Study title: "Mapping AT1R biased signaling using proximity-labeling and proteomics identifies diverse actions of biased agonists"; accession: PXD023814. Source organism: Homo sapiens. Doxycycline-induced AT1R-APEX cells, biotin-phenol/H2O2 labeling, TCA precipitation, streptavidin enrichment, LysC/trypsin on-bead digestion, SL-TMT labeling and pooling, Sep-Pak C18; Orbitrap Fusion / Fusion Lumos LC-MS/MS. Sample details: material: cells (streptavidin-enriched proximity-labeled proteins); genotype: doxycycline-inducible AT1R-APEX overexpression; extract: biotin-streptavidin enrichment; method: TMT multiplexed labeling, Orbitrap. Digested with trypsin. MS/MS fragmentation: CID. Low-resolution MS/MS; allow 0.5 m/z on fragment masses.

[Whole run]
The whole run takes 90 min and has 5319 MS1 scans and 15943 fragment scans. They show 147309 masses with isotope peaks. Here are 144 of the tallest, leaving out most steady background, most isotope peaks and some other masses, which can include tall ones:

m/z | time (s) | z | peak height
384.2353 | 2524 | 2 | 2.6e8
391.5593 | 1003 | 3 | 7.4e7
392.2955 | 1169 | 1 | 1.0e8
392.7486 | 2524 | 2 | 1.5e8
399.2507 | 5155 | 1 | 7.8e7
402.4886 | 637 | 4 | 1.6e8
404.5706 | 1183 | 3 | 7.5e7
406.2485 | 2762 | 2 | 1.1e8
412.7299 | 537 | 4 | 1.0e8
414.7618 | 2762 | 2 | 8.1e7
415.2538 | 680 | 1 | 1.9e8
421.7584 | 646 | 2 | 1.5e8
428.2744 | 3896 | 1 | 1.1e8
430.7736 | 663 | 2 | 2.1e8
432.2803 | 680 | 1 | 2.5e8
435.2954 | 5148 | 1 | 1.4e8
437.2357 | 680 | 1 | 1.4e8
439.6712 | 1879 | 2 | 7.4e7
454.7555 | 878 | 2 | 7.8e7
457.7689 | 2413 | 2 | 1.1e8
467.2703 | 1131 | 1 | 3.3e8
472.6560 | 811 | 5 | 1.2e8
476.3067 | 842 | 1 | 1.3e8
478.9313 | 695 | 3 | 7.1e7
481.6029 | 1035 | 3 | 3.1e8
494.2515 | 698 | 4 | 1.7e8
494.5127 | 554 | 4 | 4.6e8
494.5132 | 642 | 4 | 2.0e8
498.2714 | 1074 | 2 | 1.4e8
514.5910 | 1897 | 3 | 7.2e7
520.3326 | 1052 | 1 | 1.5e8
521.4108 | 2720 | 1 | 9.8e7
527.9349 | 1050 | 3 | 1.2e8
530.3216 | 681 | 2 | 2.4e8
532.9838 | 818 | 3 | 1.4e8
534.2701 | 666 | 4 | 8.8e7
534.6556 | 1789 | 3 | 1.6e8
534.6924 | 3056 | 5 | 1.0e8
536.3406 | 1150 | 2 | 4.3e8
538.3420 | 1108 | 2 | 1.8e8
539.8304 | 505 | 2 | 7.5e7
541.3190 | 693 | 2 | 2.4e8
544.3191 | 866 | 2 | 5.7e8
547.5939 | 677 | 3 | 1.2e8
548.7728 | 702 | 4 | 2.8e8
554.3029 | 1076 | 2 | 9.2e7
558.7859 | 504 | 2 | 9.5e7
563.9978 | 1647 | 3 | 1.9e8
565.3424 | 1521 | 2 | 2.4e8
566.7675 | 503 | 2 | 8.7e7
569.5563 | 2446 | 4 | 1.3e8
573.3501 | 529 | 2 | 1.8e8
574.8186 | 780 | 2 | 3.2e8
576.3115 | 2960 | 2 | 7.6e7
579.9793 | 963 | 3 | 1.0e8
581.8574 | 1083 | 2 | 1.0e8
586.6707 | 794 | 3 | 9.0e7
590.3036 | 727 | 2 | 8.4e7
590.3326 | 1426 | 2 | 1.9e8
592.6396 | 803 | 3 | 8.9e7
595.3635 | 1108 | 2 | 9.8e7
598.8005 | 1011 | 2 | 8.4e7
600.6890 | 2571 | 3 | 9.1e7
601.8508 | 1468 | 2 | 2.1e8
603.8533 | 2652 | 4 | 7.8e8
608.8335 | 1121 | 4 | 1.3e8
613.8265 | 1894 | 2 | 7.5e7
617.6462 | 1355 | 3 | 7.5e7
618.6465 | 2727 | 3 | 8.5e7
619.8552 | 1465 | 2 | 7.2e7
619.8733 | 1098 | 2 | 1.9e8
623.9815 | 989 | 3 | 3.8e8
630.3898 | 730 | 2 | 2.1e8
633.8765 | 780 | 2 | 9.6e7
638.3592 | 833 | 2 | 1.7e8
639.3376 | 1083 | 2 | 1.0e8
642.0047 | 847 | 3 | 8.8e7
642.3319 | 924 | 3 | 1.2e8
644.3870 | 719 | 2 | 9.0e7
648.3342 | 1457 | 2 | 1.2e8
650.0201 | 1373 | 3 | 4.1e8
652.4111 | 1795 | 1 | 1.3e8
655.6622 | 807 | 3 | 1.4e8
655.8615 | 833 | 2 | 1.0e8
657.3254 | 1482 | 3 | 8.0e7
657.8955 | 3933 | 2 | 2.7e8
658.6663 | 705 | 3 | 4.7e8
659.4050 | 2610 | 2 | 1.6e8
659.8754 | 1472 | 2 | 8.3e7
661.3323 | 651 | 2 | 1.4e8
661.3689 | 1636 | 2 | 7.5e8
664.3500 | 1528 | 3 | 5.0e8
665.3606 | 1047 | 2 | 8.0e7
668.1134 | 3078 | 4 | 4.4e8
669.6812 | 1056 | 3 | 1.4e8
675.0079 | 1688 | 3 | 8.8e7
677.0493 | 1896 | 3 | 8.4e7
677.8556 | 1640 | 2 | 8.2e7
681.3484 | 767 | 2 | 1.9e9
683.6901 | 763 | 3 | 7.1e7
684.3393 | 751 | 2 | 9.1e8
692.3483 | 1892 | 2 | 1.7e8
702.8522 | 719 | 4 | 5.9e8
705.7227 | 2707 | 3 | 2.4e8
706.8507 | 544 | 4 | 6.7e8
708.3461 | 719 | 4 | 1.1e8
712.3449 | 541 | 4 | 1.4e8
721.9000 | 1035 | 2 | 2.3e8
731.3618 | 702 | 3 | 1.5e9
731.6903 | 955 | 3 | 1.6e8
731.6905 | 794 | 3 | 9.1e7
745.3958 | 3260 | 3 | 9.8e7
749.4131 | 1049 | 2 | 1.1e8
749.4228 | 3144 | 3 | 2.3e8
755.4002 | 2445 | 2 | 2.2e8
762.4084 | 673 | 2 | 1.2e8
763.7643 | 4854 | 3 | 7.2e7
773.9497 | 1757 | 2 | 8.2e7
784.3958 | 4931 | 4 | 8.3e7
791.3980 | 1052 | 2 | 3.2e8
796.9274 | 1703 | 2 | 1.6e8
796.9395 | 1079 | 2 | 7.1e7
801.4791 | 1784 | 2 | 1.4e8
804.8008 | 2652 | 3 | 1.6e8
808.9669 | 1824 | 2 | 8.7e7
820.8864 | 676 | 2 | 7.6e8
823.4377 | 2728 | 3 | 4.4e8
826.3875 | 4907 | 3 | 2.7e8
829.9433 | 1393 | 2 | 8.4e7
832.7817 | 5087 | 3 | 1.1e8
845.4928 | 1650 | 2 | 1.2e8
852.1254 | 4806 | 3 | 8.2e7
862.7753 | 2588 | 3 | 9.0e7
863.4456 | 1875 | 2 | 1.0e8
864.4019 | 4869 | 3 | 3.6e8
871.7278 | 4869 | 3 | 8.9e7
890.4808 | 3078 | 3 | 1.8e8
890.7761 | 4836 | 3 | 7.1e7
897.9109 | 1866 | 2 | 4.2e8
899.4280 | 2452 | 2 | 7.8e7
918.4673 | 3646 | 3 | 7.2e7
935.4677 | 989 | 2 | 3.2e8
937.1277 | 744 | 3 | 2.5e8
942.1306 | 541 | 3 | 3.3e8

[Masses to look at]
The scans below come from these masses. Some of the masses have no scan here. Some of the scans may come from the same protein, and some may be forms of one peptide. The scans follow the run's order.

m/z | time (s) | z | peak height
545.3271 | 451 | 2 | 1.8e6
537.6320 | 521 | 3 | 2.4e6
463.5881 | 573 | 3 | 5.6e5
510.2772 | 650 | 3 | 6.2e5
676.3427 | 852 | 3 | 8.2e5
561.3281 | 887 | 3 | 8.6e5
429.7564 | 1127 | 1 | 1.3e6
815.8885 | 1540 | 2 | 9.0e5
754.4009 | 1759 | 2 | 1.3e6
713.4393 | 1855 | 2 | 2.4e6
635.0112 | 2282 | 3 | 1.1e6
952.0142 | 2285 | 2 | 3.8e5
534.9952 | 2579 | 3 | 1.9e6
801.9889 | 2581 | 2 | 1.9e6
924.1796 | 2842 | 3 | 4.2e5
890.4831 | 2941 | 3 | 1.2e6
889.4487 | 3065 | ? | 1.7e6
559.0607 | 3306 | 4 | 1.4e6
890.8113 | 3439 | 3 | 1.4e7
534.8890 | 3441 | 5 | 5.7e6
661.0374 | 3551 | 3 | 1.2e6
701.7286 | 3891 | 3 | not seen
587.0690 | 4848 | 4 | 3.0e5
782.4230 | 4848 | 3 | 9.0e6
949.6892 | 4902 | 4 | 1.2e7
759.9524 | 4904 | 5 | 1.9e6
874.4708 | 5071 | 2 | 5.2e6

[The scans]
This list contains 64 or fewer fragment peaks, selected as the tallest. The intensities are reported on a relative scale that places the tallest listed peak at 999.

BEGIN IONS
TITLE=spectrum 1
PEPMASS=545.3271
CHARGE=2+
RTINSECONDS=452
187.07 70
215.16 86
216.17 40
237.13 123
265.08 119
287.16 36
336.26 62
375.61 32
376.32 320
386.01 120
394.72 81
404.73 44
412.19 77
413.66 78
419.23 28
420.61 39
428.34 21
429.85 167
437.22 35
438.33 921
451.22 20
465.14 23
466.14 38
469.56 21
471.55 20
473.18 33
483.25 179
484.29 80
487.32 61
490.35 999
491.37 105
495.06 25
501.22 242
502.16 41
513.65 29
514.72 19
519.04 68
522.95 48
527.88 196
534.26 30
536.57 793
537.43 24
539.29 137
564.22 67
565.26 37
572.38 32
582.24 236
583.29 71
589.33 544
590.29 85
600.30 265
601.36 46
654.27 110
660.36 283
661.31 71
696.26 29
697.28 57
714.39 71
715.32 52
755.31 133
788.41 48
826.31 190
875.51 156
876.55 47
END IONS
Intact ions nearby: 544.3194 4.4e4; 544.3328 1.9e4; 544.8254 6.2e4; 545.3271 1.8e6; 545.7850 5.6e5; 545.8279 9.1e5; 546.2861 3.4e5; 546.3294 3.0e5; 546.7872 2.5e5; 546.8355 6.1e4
Top hit: TISQAVNK[TMT6plex] (prob. 99%)
Protein: Nck-associated protein 1 (NCKAP1, Q9Y2A7)
Identified fragments:
490.35  y2
438.33  y6++
536.57  prec-H2O++
589.33  y3
376.32  y1
660.36  y4
600.30  b6
501.22  b5
582.24  b6-H2O
483.25  b5-H2O
875.51  y6
491.37  y2 isotope
215.16  b2
590.29  y3 isotope
394.72  y5++
412.19  b4-H2O
661.31  y4 isotope
714.39  b7
187.07  a2
697.28  b7-NH3
788.41  y5
876.55  y6 isotope
601.36  b6 isotope
502.16  b5 isotope
696.26  b7-H2O

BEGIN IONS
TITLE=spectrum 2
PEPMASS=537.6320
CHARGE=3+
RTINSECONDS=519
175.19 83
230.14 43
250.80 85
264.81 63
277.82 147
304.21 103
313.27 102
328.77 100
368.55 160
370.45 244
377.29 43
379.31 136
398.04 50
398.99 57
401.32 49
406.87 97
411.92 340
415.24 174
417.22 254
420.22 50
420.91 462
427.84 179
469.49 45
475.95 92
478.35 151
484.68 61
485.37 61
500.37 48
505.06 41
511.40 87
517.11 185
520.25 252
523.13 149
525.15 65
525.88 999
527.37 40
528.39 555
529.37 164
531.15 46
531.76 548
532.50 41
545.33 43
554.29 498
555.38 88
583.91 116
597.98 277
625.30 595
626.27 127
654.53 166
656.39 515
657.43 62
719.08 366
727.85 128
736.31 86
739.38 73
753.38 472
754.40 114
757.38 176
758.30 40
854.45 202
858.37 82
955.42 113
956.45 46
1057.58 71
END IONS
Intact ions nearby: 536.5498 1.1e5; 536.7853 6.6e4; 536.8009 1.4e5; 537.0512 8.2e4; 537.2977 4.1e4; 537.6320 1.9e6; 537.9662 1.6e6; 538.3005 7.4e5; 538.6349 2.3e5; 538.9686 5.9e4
Top hit: [TMT6plex]-QGLQTTQAHLER (prob. 99%)
Protein: GTPase-activating protein and VPS9 domain-containing protein 1 (GAPVD1, Q14C86)
Identified fragments:
625.30  y5
528.39  b3
531.76  prec-H2O+++
656.39  b4
554.29  y4
753.38  y6
420.91  b6-H2O++
719.08  b11++
597.98  b9++
417.22  y3
520.25  b8-H2O++
854.45  y7
427.84  y7++
757.38  b5
415.24  b2
654.53  b10++
478.35  y8++
277.82  y4++
626.27  y5 isotope
754.40  y6 isotope
955.42  y8
304.21  y2
313.27  y5++ or y8-H2O+++
555.38  y4 isotope
736.31  y6-NH3
175.19  y1
858.37  b6
739.38  b5-H2O
1057.58  b8
657.43  b4 isotope
484.68  b7-H2O++
500.37  a3
956.45  y8 isotope
377.29  y6++
758.30  b5 isotope

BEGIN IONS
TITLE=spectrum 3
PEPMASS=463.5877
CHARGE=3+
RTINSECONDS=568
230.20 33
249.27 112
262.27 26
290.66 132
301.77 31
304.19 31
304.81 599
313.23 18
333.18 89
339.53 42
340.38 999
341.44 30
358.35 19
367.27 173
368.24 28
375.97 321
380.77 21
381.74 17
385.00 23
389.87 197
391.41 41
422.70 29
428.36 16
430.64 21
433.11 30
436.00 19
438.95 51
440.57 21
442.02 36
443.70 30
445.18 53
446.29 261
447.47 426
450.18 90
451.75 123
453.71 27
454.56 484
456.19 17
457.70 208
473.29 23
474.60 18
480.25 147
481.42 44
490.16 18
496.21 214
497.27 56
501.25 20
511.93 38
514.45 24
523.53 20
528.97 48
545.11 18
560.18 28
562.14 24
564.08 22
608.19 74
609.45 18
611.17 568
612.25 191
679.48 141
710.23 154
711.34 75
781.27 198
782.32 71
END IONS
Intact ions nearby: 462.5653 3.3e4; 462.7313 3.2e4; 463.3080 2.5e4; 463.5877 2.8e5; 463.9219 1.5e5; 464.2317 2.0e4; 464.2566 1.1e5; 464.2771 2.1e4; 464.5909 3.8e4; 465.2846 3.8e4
Top hit: [TMT6plex]-HLQAVDYASR (prob. 99%)
Protein: Synaptic vesicle glycoprotein 2A (SV2A, Q7L0J3)
Identified fragments:
340.38  b4++
304.81  b3++
611.17  y5
447.47  b6++
446.29  y8-H2O++
496.21  y4
457.70  prec-H2O+++
781.27  y7
389.87  b5++
612.25  y5 isotope
367.27  b1
710.23  y6
480.25  b2
679.48  b4
333.18  y3
711.34  y6 isotope
782.32  y7 isotope
497.27  y4 isotope
528.97  b7++
481.42  b2 isotope
511.93  y9++
368.24  b1 isotope

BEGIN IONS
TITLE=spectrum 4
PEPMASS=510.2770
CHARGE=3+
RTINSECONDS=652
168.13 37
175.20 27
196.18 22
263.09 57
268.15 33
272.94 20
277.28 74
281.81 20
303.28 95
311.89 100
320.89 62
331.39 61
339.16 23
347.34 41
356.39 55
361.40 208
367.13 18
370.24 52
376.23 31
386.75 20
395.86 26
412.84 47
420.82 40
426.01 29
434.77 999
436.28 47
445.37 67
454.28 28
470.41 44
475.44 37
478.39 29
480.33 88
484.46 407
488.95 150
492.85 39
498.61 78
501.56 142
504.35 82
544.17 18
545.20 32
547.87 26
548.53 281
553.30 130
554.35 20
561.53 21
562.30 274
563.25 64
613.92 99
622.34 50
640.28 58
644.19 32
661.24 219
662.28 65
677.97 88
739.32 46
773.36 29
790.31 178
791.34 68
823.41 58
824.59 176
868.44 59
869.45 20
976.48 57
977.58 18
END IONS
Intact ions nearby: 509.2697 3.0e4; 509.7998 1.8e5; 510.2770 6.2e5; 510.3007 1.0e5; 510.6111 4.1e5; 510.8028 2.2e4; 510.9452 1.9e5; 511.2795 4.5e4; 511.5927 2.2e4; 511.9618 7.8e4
Top hit: [TMT6plex]-HSVSVEVQMQR (prob. 99%)
Protein: Partitioning defective 3 homolog (PARD3, Q8TEW0)
Identified fragments:
434.77  b6++
484.46  b7++
548.53  b8++
562.30  y4
661.24  y5
361.40  b5-H2O++
790.31  y6
488.95  y8++
553.30  b3
311.89  b4-H2O++
613.92  b9++
303.28  y2
677.97  b10++
504.35  prec-H2O+++
791.34  y6 isotope
445.37  y7++
662.28  y5 isotope
563.25  y4 isotope
331.39  y5++
868.44  b6
640.28  b4
976.48  y8
370.24  b5++
622.34  b4-H2O
739.32  b5
545.20  y4-NH3
454.28  b2
175.20  y1
395.86  y6++
339.16  a1
554.35  b3 isotope
869.45  b6 isotope
367.13  b1
977.58  y8 isotope

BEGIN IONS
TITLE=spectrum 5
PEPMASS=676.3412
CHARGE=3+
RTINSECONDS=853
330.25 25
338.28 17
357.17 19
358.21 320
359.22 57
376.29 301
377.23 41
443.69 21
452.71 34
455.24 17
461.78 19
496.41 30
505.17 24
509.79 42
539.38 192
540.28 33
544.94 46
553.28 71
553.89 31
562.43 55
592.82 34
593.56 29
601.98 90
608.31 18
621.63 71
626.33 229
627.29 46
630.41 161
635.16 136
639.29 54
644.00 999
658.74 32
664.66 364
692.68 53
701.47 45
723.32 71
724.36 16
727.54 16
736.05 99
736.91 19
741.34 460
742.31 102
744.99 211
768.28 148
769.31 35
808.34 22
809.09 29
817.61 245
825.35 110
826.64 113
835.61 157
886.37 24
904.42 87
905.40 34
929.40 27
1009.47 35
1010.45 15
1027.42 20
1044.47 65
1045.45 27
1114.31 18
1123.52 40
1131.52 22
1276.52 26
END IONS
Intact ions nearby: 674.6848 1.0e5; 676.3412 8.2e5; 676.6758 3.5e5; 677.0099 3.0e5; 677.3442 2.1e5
Top hit: [TMT6plex]-QPPSEGPSNYDSYK[TMT6plex] (prob. 99%)
Protein: Partitioning defective 3 homolog (PARD3, Q8TEW0)
Identified fragments:
644.00  b10++
741.34  y4
358.21  b1
376.29  y1
817.61  b13-H2O++
626.33  y3
744.99  b12++
539.38  y2
630.41  y9++
835.61  y13++
768.28  b5
826.64  b13++ or y13-H2O++
825.35  b6
742.31  y4 isotope
736.05  b12-H2O++
601.98  y8++
904.42  y5
723.32  y4-H2O
562.43  b9++
639.29  b4
627.29  y3 isotope
701.47  b11++
509.79  y6++
377.23  y1 isotope
1123.52  b9
769.31  b5 isotope
1009.47  b8
540.28  y2 isotope
330.25  a1
886.37  y5-H2O
505.17  b8++
808.34  b6-NH3
455.24  b2
724.36  y4-H2O isotope
1010.45  b8 isotope

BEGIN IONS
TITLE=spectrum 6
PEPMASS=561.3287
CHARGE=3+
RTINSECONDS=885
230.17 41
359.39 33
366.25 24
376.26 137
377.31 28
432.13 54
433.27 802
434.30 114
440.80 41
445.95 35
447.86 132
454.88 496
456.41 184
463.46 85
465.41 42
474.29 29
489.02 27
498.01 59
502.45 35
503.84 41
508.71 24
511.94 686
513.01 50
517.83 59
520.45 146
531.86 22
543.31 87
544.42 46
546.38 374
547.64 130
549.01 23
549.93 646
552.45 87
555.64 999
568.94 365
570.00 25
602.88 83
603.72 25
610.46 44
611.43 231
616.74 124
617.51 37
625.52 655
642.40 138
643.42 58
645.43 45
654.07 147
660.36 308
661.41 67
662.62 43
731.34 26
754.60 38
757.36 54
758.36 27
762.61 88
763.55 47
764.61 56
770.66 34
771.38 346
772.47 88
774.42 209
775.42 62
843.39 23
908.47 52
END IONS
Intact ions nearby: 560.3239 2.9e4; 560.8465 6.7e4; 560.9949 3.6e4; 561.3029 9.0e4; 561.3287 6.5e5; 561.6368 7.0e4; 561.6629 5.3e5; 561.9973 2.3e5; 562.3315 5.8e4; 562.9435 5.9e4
Top hit: [TMT6plex]-EIAVEHNNLGK[TMT6plex] (prob. 99%)
Protein: Semaphorin-6D (SEMA6D, Q8NFY4)
Identified fragments:
555.64  prec-H2O+++
433.27  y2
511.94  b7++
625.52  b9++
454.88  b6++
546.38  y3
568.94  b8++
771.38  b5
660.36  y4
774.42  y5
456.41  y6++
654.07  b10++
642.40  b4
376.26  y1
434.30  y2 isotope
772.47  b5 isotope
543.31  b3
661.41  y4 isotope
775.42  y5 isotope
908.47  b6

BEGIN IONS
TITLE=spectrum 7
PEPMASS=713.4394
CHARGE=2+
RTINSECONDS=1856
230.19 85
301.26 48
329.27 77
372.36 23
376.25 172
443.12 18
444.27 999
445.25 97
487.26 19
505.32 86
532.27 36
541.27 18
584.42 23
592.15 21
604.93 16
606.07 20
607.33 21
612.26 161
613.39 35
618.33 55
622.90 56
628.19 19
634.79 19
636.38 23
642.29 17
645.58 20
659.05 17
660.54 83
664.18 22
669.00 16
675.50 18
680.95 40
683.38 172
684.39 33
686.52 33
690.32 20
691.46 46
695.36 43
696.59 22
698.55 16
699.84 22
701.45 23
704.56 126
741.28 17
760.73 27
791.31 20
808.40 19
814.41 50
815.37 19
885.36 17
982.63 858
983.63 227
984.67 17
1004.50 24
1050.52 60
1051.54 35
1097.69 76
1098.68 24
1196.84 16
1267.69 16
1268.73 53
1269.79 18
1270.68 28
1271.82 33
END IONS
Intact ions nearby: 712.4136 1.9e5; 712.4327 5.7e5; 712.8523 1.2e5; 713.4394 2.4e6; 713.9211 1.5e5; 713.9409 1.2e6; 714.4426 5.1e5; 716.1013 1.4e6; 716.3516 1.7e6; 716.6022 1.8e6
Top hit: [TMT6plex]-VDPAVPLEK[TMT6plex] (prob. 98%)
Protein: SH2 domain-containing adapter protein B (SHB, Q15464)
Identified fragments:
444.27  b2
982.63  y7
983.63  y7 isotope
376.25  y1
683.38  a5
612.26  b4
704.56  prec-H2O++
445.25  b2 isotope
505.32  y2
329.27  b1
1097.69  y8
1050.52  b8
618.33  y3
814.41  y5
301.26  a1
1051.54  b8 isotope
613.39  b4 isotope
1098.68  y8 isotope
584.42  a4
815.37  y5 isotope

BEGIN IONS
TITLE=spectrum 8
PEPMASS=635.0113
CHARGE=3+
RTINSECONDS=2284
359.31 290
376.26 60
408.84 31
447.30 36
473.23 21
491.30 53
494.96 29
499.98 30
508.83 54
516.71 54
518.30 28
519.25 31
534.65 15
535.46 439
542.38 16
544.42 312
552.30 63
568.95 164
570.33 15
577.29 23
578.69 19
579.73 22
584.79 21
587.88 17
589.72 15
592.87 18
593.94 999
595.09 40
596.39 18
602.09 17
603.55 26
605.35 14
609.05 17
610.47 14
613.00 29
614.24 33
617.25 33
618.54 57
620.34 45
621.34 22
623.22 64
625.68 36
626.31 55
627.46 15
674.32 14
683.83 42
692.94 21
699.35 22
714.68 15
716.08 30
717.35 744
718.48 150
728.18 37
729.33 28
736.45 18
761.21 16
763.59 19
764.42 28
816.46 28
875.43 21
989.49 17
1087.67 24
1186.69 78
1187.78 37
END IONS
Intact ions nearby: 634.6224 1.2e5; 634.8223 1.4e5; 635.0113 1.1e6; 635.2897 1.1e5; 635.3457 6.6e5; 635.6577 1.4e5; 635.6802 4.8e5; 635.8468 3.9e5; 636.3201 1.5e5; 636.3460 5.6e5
Top hit: [TMT6plex]-TPDSVWTAVPEDK[TMT6plex] (prob. 99%)
Protein: Semaphorin-6D (SEMA6D, Q8NFY4)
Identified fragments:
593.94  b9++
717.35  y4
535.46  b8-H2O++
544.42  b8++
359.31  y4++ or y1-NH3
718.48  y4 isotope
1186.69  b9
376.26  y1
508.83  b7++
491.30  y2
620.34  y3
1187.78  b9 isotope
408.84  y5++
494.96  y7++
816.46  y5
764.42  b12++
1087.67  b8
699.35  y4-H2O
621.34  y3 isotope
584.79  b9-H2O++

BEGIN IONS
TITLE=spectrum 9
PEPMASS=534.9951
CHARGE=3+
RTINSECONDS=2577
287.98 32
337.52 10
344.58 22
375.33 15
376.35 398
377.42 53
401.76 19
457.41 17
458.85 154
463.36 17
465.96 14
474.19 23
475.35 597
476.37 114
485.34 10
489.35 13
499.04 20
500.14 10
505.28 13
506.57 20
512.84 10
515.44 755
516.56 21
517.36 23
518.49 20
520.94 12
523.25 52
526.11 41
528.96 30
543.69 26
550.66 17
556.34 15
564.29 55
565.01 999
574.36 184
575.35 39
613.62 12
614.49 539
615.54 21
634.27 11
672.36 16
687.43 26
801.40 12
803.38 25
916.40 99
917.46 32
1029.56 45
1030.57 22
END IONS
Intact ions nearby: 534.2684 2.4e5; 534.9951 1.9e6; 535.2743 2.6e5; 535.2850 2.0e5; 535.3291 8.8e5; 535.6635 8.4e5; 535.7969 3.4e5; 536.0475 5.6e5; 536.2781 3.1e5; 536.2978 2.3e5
Top hit: [TMT6plex]-VEESELLVVK[TMT6plex] (prob. 99%)
Protein: Obscurin-like protein 1 (OBSL1, O75147)
Identified fragments:
565.01  b8++
515.44  b7++
475.35  y2
614.49  b9++
376.35  y1
574.36  y3
458.85  b6++
476.37  y2 isotope
916.40  b6
377.42  y1 isotope
1029.56  b7
575.35  y3 isotope
917.46  b6 isotope
528.96  prec-H2O+++
687.43  y4
803.38  b5
1030.57  b7 isotope

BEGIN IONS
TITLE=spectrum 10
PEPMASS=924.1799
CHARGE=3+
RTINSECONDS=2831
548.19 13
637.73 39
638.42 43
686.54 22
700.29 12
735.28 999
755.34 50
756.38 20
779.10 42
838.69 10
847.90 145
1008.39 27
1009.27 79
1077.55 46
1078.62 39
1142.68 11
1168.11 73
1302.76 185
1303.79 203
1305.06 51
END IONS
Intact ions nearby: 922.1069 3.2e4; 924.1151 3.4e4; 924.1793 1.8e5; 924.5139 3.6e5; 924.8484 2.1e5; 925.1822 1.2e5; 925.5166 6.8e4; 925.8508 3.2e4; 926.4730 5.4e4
Top hit: [TMT6plex]-EEPGLPPQPQPPPPPLPQPGDK[TMT6plex] (prob. 90%)
Protein: Insulin receptor substrate 2 (IRS2, Q9Y4H2)
Identified fragments:
735.28  y12++
1302.76  b10
847.90  y14++
1077.55  b8
1078.62  b8 isotope
637.73  y10++
1008.39  y17++
686.54  y11++
548.19  y3

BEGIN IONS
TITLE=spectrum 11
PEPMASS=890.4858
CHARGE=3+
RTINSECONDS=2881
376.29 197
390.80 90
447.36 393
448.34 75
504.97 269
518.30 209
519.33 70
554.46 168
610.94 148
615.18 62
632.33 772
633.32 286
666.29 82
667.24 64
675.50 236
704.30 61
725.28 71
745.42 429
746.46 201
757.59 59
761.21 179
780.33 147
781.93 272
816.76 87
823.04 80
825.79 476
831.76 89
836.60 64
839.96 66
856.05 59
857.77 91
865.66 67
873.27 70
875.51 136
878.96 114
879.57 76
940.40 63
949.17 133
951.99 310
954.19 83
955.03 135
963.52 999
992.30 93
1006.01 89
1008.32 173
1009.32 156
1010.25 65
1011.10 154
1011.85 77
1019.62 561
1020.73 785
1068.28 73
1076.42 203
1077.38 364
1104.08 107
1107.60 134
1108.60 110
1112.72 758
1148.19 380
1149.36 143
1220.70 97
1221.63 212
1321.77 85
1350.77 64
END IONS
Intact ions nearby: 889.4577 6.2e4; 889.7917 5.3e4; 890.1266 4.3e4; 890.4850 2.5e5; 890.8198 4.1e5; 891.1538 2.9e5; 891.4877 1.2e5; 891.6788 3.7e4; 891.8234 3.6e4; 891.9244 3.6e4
Top hit: [TMT6plex]-LGEHNIDVLEGNEQFINAAK[TMT6plex] (prob. 99%)
Protein: Trypsin (P00761, Sus scrofa), a common contaminant
Identified fragments:
1020.73  y7
632.33  y4
1019.62  b16++
825.79  b13++
745.42  y5
447.36  y2
633.32  y4 isotope
781.93  y12++
504.97  b7++
675.50  b10++
518.30  y3
1076.42  b17++
746.46  y5 isotope
376.29  y1
761.21  b12++
1008.32  b7
554.46  b8++
610.94  b9++
780.33  b5
875.51  y6-NH3 or b6-H2O
1107.60  b8
1108.60  b8 isotope
1220.70  b9
390.80  b5++
831.76  y13++
954.19  b15-H2O++
666.29  b4
448.34  y2 isotope
725.28  y11++
519.33  y3 isotope
615.18  y4-NH3
704.30  b11++
757.59  y18+++

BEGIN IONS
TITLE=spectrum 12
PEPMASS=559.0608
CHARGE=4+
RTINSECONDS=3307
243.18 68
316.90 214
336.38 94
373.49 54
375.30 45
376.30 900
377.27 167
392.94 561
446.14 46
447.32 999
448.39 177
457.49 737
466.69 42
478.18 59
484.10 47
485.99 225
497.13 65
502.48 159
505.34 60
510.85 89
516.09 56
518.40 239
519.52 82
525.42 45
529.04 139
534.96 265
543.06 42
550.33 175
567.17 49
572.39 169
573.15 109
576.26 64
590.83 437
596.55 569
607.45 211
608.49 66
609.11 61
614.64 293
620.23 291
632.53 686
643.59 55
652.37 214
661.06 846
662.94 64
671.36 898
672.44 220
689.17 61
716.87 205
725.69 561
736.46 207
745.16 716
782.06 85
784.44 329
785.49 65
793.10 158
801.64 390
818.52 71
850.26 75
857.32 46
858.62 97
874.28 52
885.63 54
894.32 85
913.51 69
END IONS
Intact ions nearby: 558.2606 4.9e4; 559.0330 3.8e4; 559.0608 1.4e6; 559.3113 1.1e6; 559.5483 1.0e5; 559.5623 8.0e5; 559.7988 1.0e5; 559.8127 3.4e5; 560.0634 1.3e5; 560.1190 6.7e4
Relative to scan 11, the neutral mass is about 436.22 Da lighter. Shared peaks include scan 11's y1, y2, y3, y11++ and y12++. Shifted by that mass, divided by the ion's charge: that scan's b7 to 572.39 (b3 here), b8++ to 336.38 (b4++ here), b9 to 784.44 (b5 here), b9++ to 392.94 (b5++ here), b11++ to 485.99 (b7++ here).
Top hit: [TMT6plex]-NIDVLEGNEQFINAAK[TMT6plex] (prob. 99%)
Protein: Trypsin (P00761, Sus scrofa), a common contaminant
Identified fragments:
447.32  y2
376.30  y1
671.36  b4 or b10++
661.06  y10++
457.49  b6++ or b2
745.16  b11++
632.53  y9++ or y4
725.69  y11++
392.94  b5++
801.64  b12++
784.44  b5
518.40  y3
485.99  b7++
316.90  y4++
607.45  b9++
448.39  y2 isotope
572.39  b3
377.27  y1 isotope
858.62  b13++
336.38  b4++
510.85  y7++
782.06  y12++
894.32  b14++
519.52  y3 isotope
913.51  b6
785.49  b5 isotope

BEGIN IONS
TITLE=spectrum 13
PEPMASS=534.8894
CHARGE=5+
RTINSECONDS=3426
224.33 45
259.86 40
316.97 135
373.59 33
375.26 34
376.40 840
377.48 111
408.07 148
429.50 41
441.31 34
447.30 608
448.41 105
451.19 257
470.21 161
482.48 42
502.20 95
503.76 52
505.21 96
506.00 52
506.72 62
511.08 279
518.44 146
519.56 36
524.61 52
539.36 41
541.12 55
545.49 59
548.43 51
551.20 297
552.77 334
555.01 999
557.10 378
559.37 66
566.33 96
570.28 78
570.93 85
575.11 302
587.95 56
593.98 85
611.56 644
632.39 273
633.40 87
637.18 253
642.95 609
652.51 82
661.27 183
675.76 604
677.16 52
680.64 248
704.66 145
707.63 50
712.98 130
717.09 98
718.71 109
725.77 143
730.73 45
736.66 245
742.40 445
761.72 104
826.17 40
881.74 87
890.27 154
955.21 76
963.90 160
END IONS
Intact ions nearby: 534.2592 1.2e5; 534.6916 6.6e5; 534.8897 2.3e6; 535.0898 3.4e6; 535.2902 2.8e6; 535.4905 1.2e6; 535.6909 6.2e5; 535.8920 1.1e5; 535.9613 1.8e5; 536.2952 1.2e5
Compared with scan 11, the neutral mass is about 0.98 Da heavier. Recurring here: that scan's b10++, b11++, b13++, y1, y2, y3, y4 and y11++.
Top hit: [TMT6plex]-LGEHN[Deamidated]IDVLEGNEQFINAAK[TMT6plex] (prob. 85%)
Protein: Trypsin (P00761, Sus scrofa), a common contaminant
Identified fragments:
555.01  b8++
376.40  y1
611.56  b9++
447.30  y2
675.76  b10++
511.08  y7++
632.39  y4
661.27  y10++
963.90  b15++
890.27  b14++
518.44  y3
704.66  b11++
725.77  y11++
316.97  y4++
377.48  y1 isotope
448.41  y2 isotope
761.72  b12++
505.21  b7++
633.40  y4 isotope
224.33  y2++
826.17  b13++
259.86  y3++
519.56  y3 isotope

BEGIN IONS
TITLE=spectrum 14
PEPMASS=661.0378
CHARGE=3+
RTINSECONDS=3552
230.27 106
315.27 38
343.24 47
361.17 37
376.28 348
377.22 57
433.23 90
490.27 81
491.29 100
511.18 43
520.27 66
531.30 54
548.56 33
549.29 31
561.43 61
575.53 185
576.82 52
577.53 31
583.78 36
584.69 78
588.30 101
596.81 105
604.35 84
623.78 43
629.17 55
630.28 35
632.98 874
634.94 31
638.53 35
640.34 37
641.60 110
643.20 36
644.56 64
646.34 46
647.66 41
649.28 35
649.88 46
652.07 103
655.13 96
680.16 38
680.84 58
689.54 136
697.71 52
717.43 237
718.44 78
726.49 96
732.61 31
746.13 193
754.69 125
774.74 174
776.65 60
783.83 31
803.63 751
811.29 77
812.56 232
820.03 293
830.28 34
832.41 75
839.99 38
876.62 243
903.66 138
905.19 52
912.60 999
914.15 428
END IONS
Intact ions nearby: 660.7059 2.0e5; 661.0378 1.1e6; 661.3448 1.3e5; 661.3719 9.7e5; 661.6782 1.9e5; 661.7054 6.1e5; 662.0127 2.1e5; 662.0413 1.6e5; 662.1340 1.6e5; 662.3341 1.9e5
Top hit: [TMT6plex]-LSAQAQVAEDILDK[TMT6plex], carrying a sodium ion in place of a proton (+21.982 Da) at an undetermined site (prob. 90%)
Protein: GTPase-activating protein and VPS9 domain-containing protein 1 (GAPVD1, Q14C86)
Identified fragments:
632.98  b10++
803.63  b13++
376.28  y1
820.03  y13++
717.43  y4
746.13  b12++
575.53  b9++
689.54  b11++
641.60  y9++
491.29  y2
655.13  prec-H2O+++
604.35  y3
718.44  y4 isotope
832.41  y5
377.22  y1 isotope
343.24  b1
577.53  y8++

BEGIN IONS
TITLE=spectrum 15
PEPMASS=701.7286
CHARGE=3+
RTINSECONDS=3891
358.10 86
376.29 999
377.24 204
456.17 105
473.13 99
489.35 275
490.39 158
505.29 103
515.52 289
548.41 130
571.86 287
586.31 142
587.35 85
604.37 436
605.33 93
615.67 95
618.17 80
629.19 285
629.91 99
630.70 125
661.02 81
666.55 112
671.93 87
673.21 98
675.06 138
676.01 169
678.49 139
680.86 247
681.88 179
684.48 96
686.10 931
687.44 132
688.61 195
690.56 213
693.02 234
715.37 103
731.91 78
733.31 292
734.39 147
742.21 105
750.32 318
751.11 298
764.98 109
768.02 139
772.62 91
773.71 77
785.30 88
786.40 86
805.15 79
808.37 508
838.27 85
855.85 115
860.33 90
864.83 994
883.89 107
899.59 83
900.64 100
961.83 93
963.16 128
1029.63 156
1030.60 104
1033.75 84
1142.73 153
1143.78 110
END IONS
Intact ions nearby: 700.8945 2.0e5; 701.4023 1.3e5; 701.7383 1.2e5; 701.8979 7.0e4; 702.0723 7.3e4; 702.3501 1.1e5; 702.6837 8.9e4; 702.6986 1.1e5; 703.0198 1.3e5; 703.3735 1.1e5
Top hit: [TMT6plex]-LISGDNAEIDLEDLK[TMT6plex] (prob. 90%)
Protein: Ubiquitin-protein ligase E3B (UBE3B, Q7Z3V4)
Identified fragments:
376.29  y1
864.83  b14++
686.10  b11++
808.37  b13++
604.37  y3
750.32  b12++
733.31  y4
515.52  b8++
571.86  b9++
489.35  y2
377.24  y1 isotope
1029.63  b8
734.39  y4 isotope
687.44  a5
1030.60  b8 isotope
715.37  b5 or y4-H2O
605.33  y3 isotope

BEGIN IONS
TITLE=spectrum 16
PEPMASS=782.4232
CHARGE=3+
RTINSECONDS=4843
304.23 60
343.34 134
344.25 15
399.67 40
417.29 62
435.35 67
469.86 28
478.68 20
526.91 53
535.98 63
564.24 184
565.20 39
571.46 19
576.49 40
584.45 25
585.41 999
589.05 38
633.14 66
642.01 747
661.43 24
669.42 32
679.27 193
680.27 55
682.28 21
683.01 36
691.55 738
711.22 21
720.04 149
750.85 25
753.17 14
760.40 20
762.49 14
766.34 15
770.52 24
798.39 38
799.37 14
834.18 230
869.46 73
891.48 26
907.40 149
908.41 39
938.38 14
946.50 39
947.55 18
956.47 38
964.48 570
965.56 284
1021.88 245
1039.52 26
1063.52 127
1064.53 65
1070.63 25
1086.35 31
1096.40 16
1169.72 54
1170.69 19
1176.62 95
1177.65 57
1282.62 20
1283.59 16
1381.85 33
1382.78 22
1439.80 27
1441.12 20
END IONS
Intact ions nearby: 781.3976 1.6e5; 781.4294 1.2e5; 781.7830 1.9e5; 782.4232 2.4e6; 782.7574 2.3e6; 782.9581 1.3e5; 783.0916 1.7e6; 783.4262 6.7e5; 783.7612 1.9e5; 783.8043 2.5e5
Top hit: [TMT6plex]-IPTGAEASNVLVGEVDFLER (prob. 99%)
Protein: Sodium bicarbonate cotransporter 3 (SLC4A7, Q9Y6M7)
Identified fragments:
585.41  b10++
642.01  b11++
691.55  b12++
964.48  y8
965.56  y8 isotope
1021.88  b18++
834.18  b15++
679.27  y5
564.24  y4
907.40  y7
720.04  b13++
343.34  b1
1063.52  y9
1176.62  y10
869.46  b7
1064.53  y9 isotope
417.29  y3
304.23  y2
1177.65  y10 isotope
680.27  y5 isotope
1169.72  b10
576.49  b10-H2O++
946.50  y8-H2O
908.41  y7 isotope
565.20  y4 isotope
589.05  y10++
798.39  b6
956.47  b8
1381.85  b12
669.42  b5
1086.35  b19++
891.48  b16++
1070.63  b9
661.43  y5-H2O
1382.78  b12 isotope
1282.62  b11
760.40  y6-H2O
1170.69  b10 isotope
947.55  y8-H2O isotope
1283.59  b11 isotope
799.37  b6 isotope

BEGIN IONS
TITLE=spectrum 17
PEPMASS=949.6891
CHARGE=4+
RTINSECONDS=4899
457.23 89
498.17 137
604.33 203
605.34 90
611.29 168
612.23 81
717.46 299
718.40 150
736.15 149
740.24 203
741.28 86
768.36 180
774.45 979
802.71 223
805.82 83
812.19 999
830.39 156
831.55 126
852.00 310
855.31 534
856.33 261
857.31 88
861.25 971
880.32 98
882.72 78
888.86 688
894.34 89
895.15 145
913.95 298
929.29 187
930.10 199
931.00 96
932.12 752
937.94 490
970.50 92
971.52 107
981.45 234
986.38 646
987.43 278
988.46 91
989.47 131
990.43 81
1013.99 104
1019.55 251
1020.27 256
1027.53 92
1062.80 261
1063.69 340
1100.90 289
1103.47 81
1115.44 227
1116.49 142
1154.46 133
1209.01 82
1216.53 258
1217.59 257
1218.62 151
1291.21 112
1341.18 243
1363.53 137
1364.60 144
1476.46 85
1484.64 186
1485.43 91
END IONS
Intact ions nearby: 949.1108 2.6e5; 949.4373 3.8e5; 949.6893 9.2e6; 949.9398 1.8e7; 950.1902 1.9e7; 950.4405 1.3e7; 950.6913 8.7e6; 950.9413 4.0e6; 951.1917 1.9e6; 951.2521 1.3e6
Top hit: [TMT6plex]-VQFILGTEDDDEEHIPHDLFTEMDELC[Carbamidomethyl]YR (prob. 99%)
Protein: Sodium bicarbonate cotransporter 3 (SLC4A7, Q9Y6M7)
Identified fragments:
774.45  b18+++
986.38  y7
855.31  y6
717.46  b4
987.43  y7 isotope
856.33  y6 isotope
1062.80  b25+++
1216.53  y9
1341.18  b21++
981.45  b23+++
1115.44  y8
740.24  y5
604.33  b3
929.29  b14++
611.29  y4
718.40  b4 isotope
1364.60  y10 isotope
1116.49  y8 isotope
1363.53  y10
498.17  y3
971.52  b7-NH3
605.34  b3 isotope
457.23  b2
741.28  y5 isotope
612.23  y4 isotope
1103.47  y17++ or b17++

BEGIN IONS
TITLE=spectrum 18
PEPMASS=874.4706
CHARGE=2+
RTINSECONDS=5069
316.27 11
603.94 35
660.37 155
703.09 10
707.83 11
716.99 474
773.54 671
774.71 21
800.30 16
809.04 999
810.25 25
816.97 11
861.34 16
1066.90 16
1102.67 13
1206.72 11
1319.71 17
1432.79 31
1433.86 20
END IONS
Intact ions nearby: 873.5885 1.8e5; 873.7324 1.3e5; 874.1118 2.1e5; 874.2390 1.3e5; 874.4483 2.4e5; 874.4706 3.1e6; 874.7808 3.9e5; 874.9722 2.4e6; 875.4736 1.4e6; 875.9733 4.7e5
Top hit: [TMT6plex]-SELSGNMEELILAL (prob. 90%)
Protein: Annexin A7 (ANXA7, P20073)
Identified fragments:
660.37  b10++
1432.79  b11
1433.86  b11 isotope
1319.71  b10
316.27  y3
1206.72  b9

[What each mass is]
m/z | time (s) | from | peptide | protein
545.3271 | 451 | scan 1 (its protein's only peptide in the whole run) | TISQAVNK[TMT6plex] | NCKAP1 (rests on one peptide)
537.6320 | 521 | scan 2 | [TMT6plex]-QGLQTTQAHLER | GAPVD1
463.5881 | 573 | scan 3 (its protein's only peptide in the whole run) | [TMT6plex]-HLQAVDYASR | SV2A (rests on one peptide)
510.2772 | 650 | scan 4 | [TMT6plex]-HSVSVEVQMQR | PARD3
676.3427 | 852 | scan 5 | [TMT6plex]-QPPSEGPSNYDSYK[TMT6plex] | PARD3
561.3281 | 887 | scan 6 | [TMT6plex]-EIAVEHNNLGK[TMT6plex] | SEMA6D
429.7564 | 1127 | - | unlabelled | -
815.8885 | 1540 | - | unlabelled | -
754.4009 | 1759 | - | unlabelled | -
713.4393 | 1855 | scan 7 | [TMT6plex]-VDPAVPLEK[TMT6plex] | SHB
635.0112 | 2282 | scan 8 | [TMT6plex]-TPDSVWTAVPEDK[TMT6plex] | SEMA6D
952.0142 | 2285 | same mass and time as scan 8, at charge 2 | [TMT6plex]-TPDSVWTAVPEDK[TMT6plex] | SEMA6D
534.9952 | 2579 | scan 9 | [TMT6plex]-VEESELLVVK[TMT6plex] | OBSL1
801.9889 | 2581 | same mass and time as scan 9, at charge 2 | [TMT6plex]-VEESELLVVK[TMT6plex] | OBSL1
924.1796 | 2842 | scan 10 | [TMT6plex]-EEPGLPPQPQPPPPPLPQPGDK[TMT6plex] | IRS2
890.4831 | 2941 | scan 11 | [TMT6plex]-LGEHNIDVLEGNEQFINAAK[TMT6plex] | Trypsin (P00761) of Sus scrofa, a contaminant
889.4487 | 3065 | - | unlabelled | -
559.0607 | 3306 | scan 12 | [TMT6plex]-NIDVLEGNEQFINAAK[TMT6plex] | Trypsin (P00761) of Sus scrofa, a contaminant
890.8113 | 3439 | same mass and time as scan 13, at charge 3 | [TMT6plex]-LGEHN[Deamidated]IDVLEGNEQFINAAK[TMT6plex] | Trypsin (P00761) of Sus scrofa, a contaminant
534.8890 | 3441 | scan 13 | [TMT6plex]-LGEHN[Deamidated]IDVLEGNEQFINAAK[TMT6plex] | Trypsin (P00761) of Sus scrofa, a contaminant
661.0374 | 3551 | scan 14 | [TMT6plex]-LSAQAQVAEDILDK[TMT6plex] with a sodium ion in place of a proton (+21.982 Da) (unlocalised) | GAPVD1
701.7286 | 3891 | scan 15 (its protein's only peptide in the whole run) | [TMT6plex]-LISGDNAEIDLEDLK[TMT6plex] | UBE3B (rests on one peptide)
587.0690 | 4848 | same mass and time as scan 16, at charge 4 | [TMT6plex]-IPTGAEASNVLVGEVDFLER | SLC4A7
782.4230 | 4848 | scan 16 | [TMT6plex]-IPTGAEASNVLVGEVDFLER | SLC4A7
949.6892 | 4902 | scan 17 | [TMT6plex]-VQFILGTEDDDEEHIPHDLFTEMDELC[Carbamidomethyl]YR | SLC4A7
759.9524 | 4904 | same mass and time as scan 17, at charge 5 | [TMT6plex]-VQFILGTEDDDEEHIPHDLFTEMDELC[Carbamidomethyl]YR | SLC4A7
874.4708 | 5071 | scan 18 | [TMT6plex]-SELSGNMEELILAL | ANXA7

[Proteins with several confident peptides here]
- Scans 2 and 14: 2 peptides of GTPase-activating protein and VPS9 domain-containing protein 1 (GAPVD1, Q14C86). These scans cover residues 1022-1035 and 1222-1233 of its 1478 residues.
- Scans 4 and 5: 2 peptides of Partitioning defective 3 homolog (PARD3, Q8TEW0). These scans cover residues 1195-1205 and 1301-1314 of its 1356 residues.
- Scans 6 and 8: 2 peptides of Semaphorin-6D (SEMA6D, Q8NFY4). These scans cover residues 239-249 and 349-361 of its 1073 residues.
- Scans 11, 12 and 13: 2 peptides of Trypsin (P00761, Sus scrofa), a common contaminant. These scans cover residues 58-77 of its 231 residues.
- Scans 16 and 17: 2 peptides of Sodium bicarbonate cotransporter 3 (SLC4A7, Q9Y6M7). These scans cover residues 94-122 and 422-441 of its 1214 residues.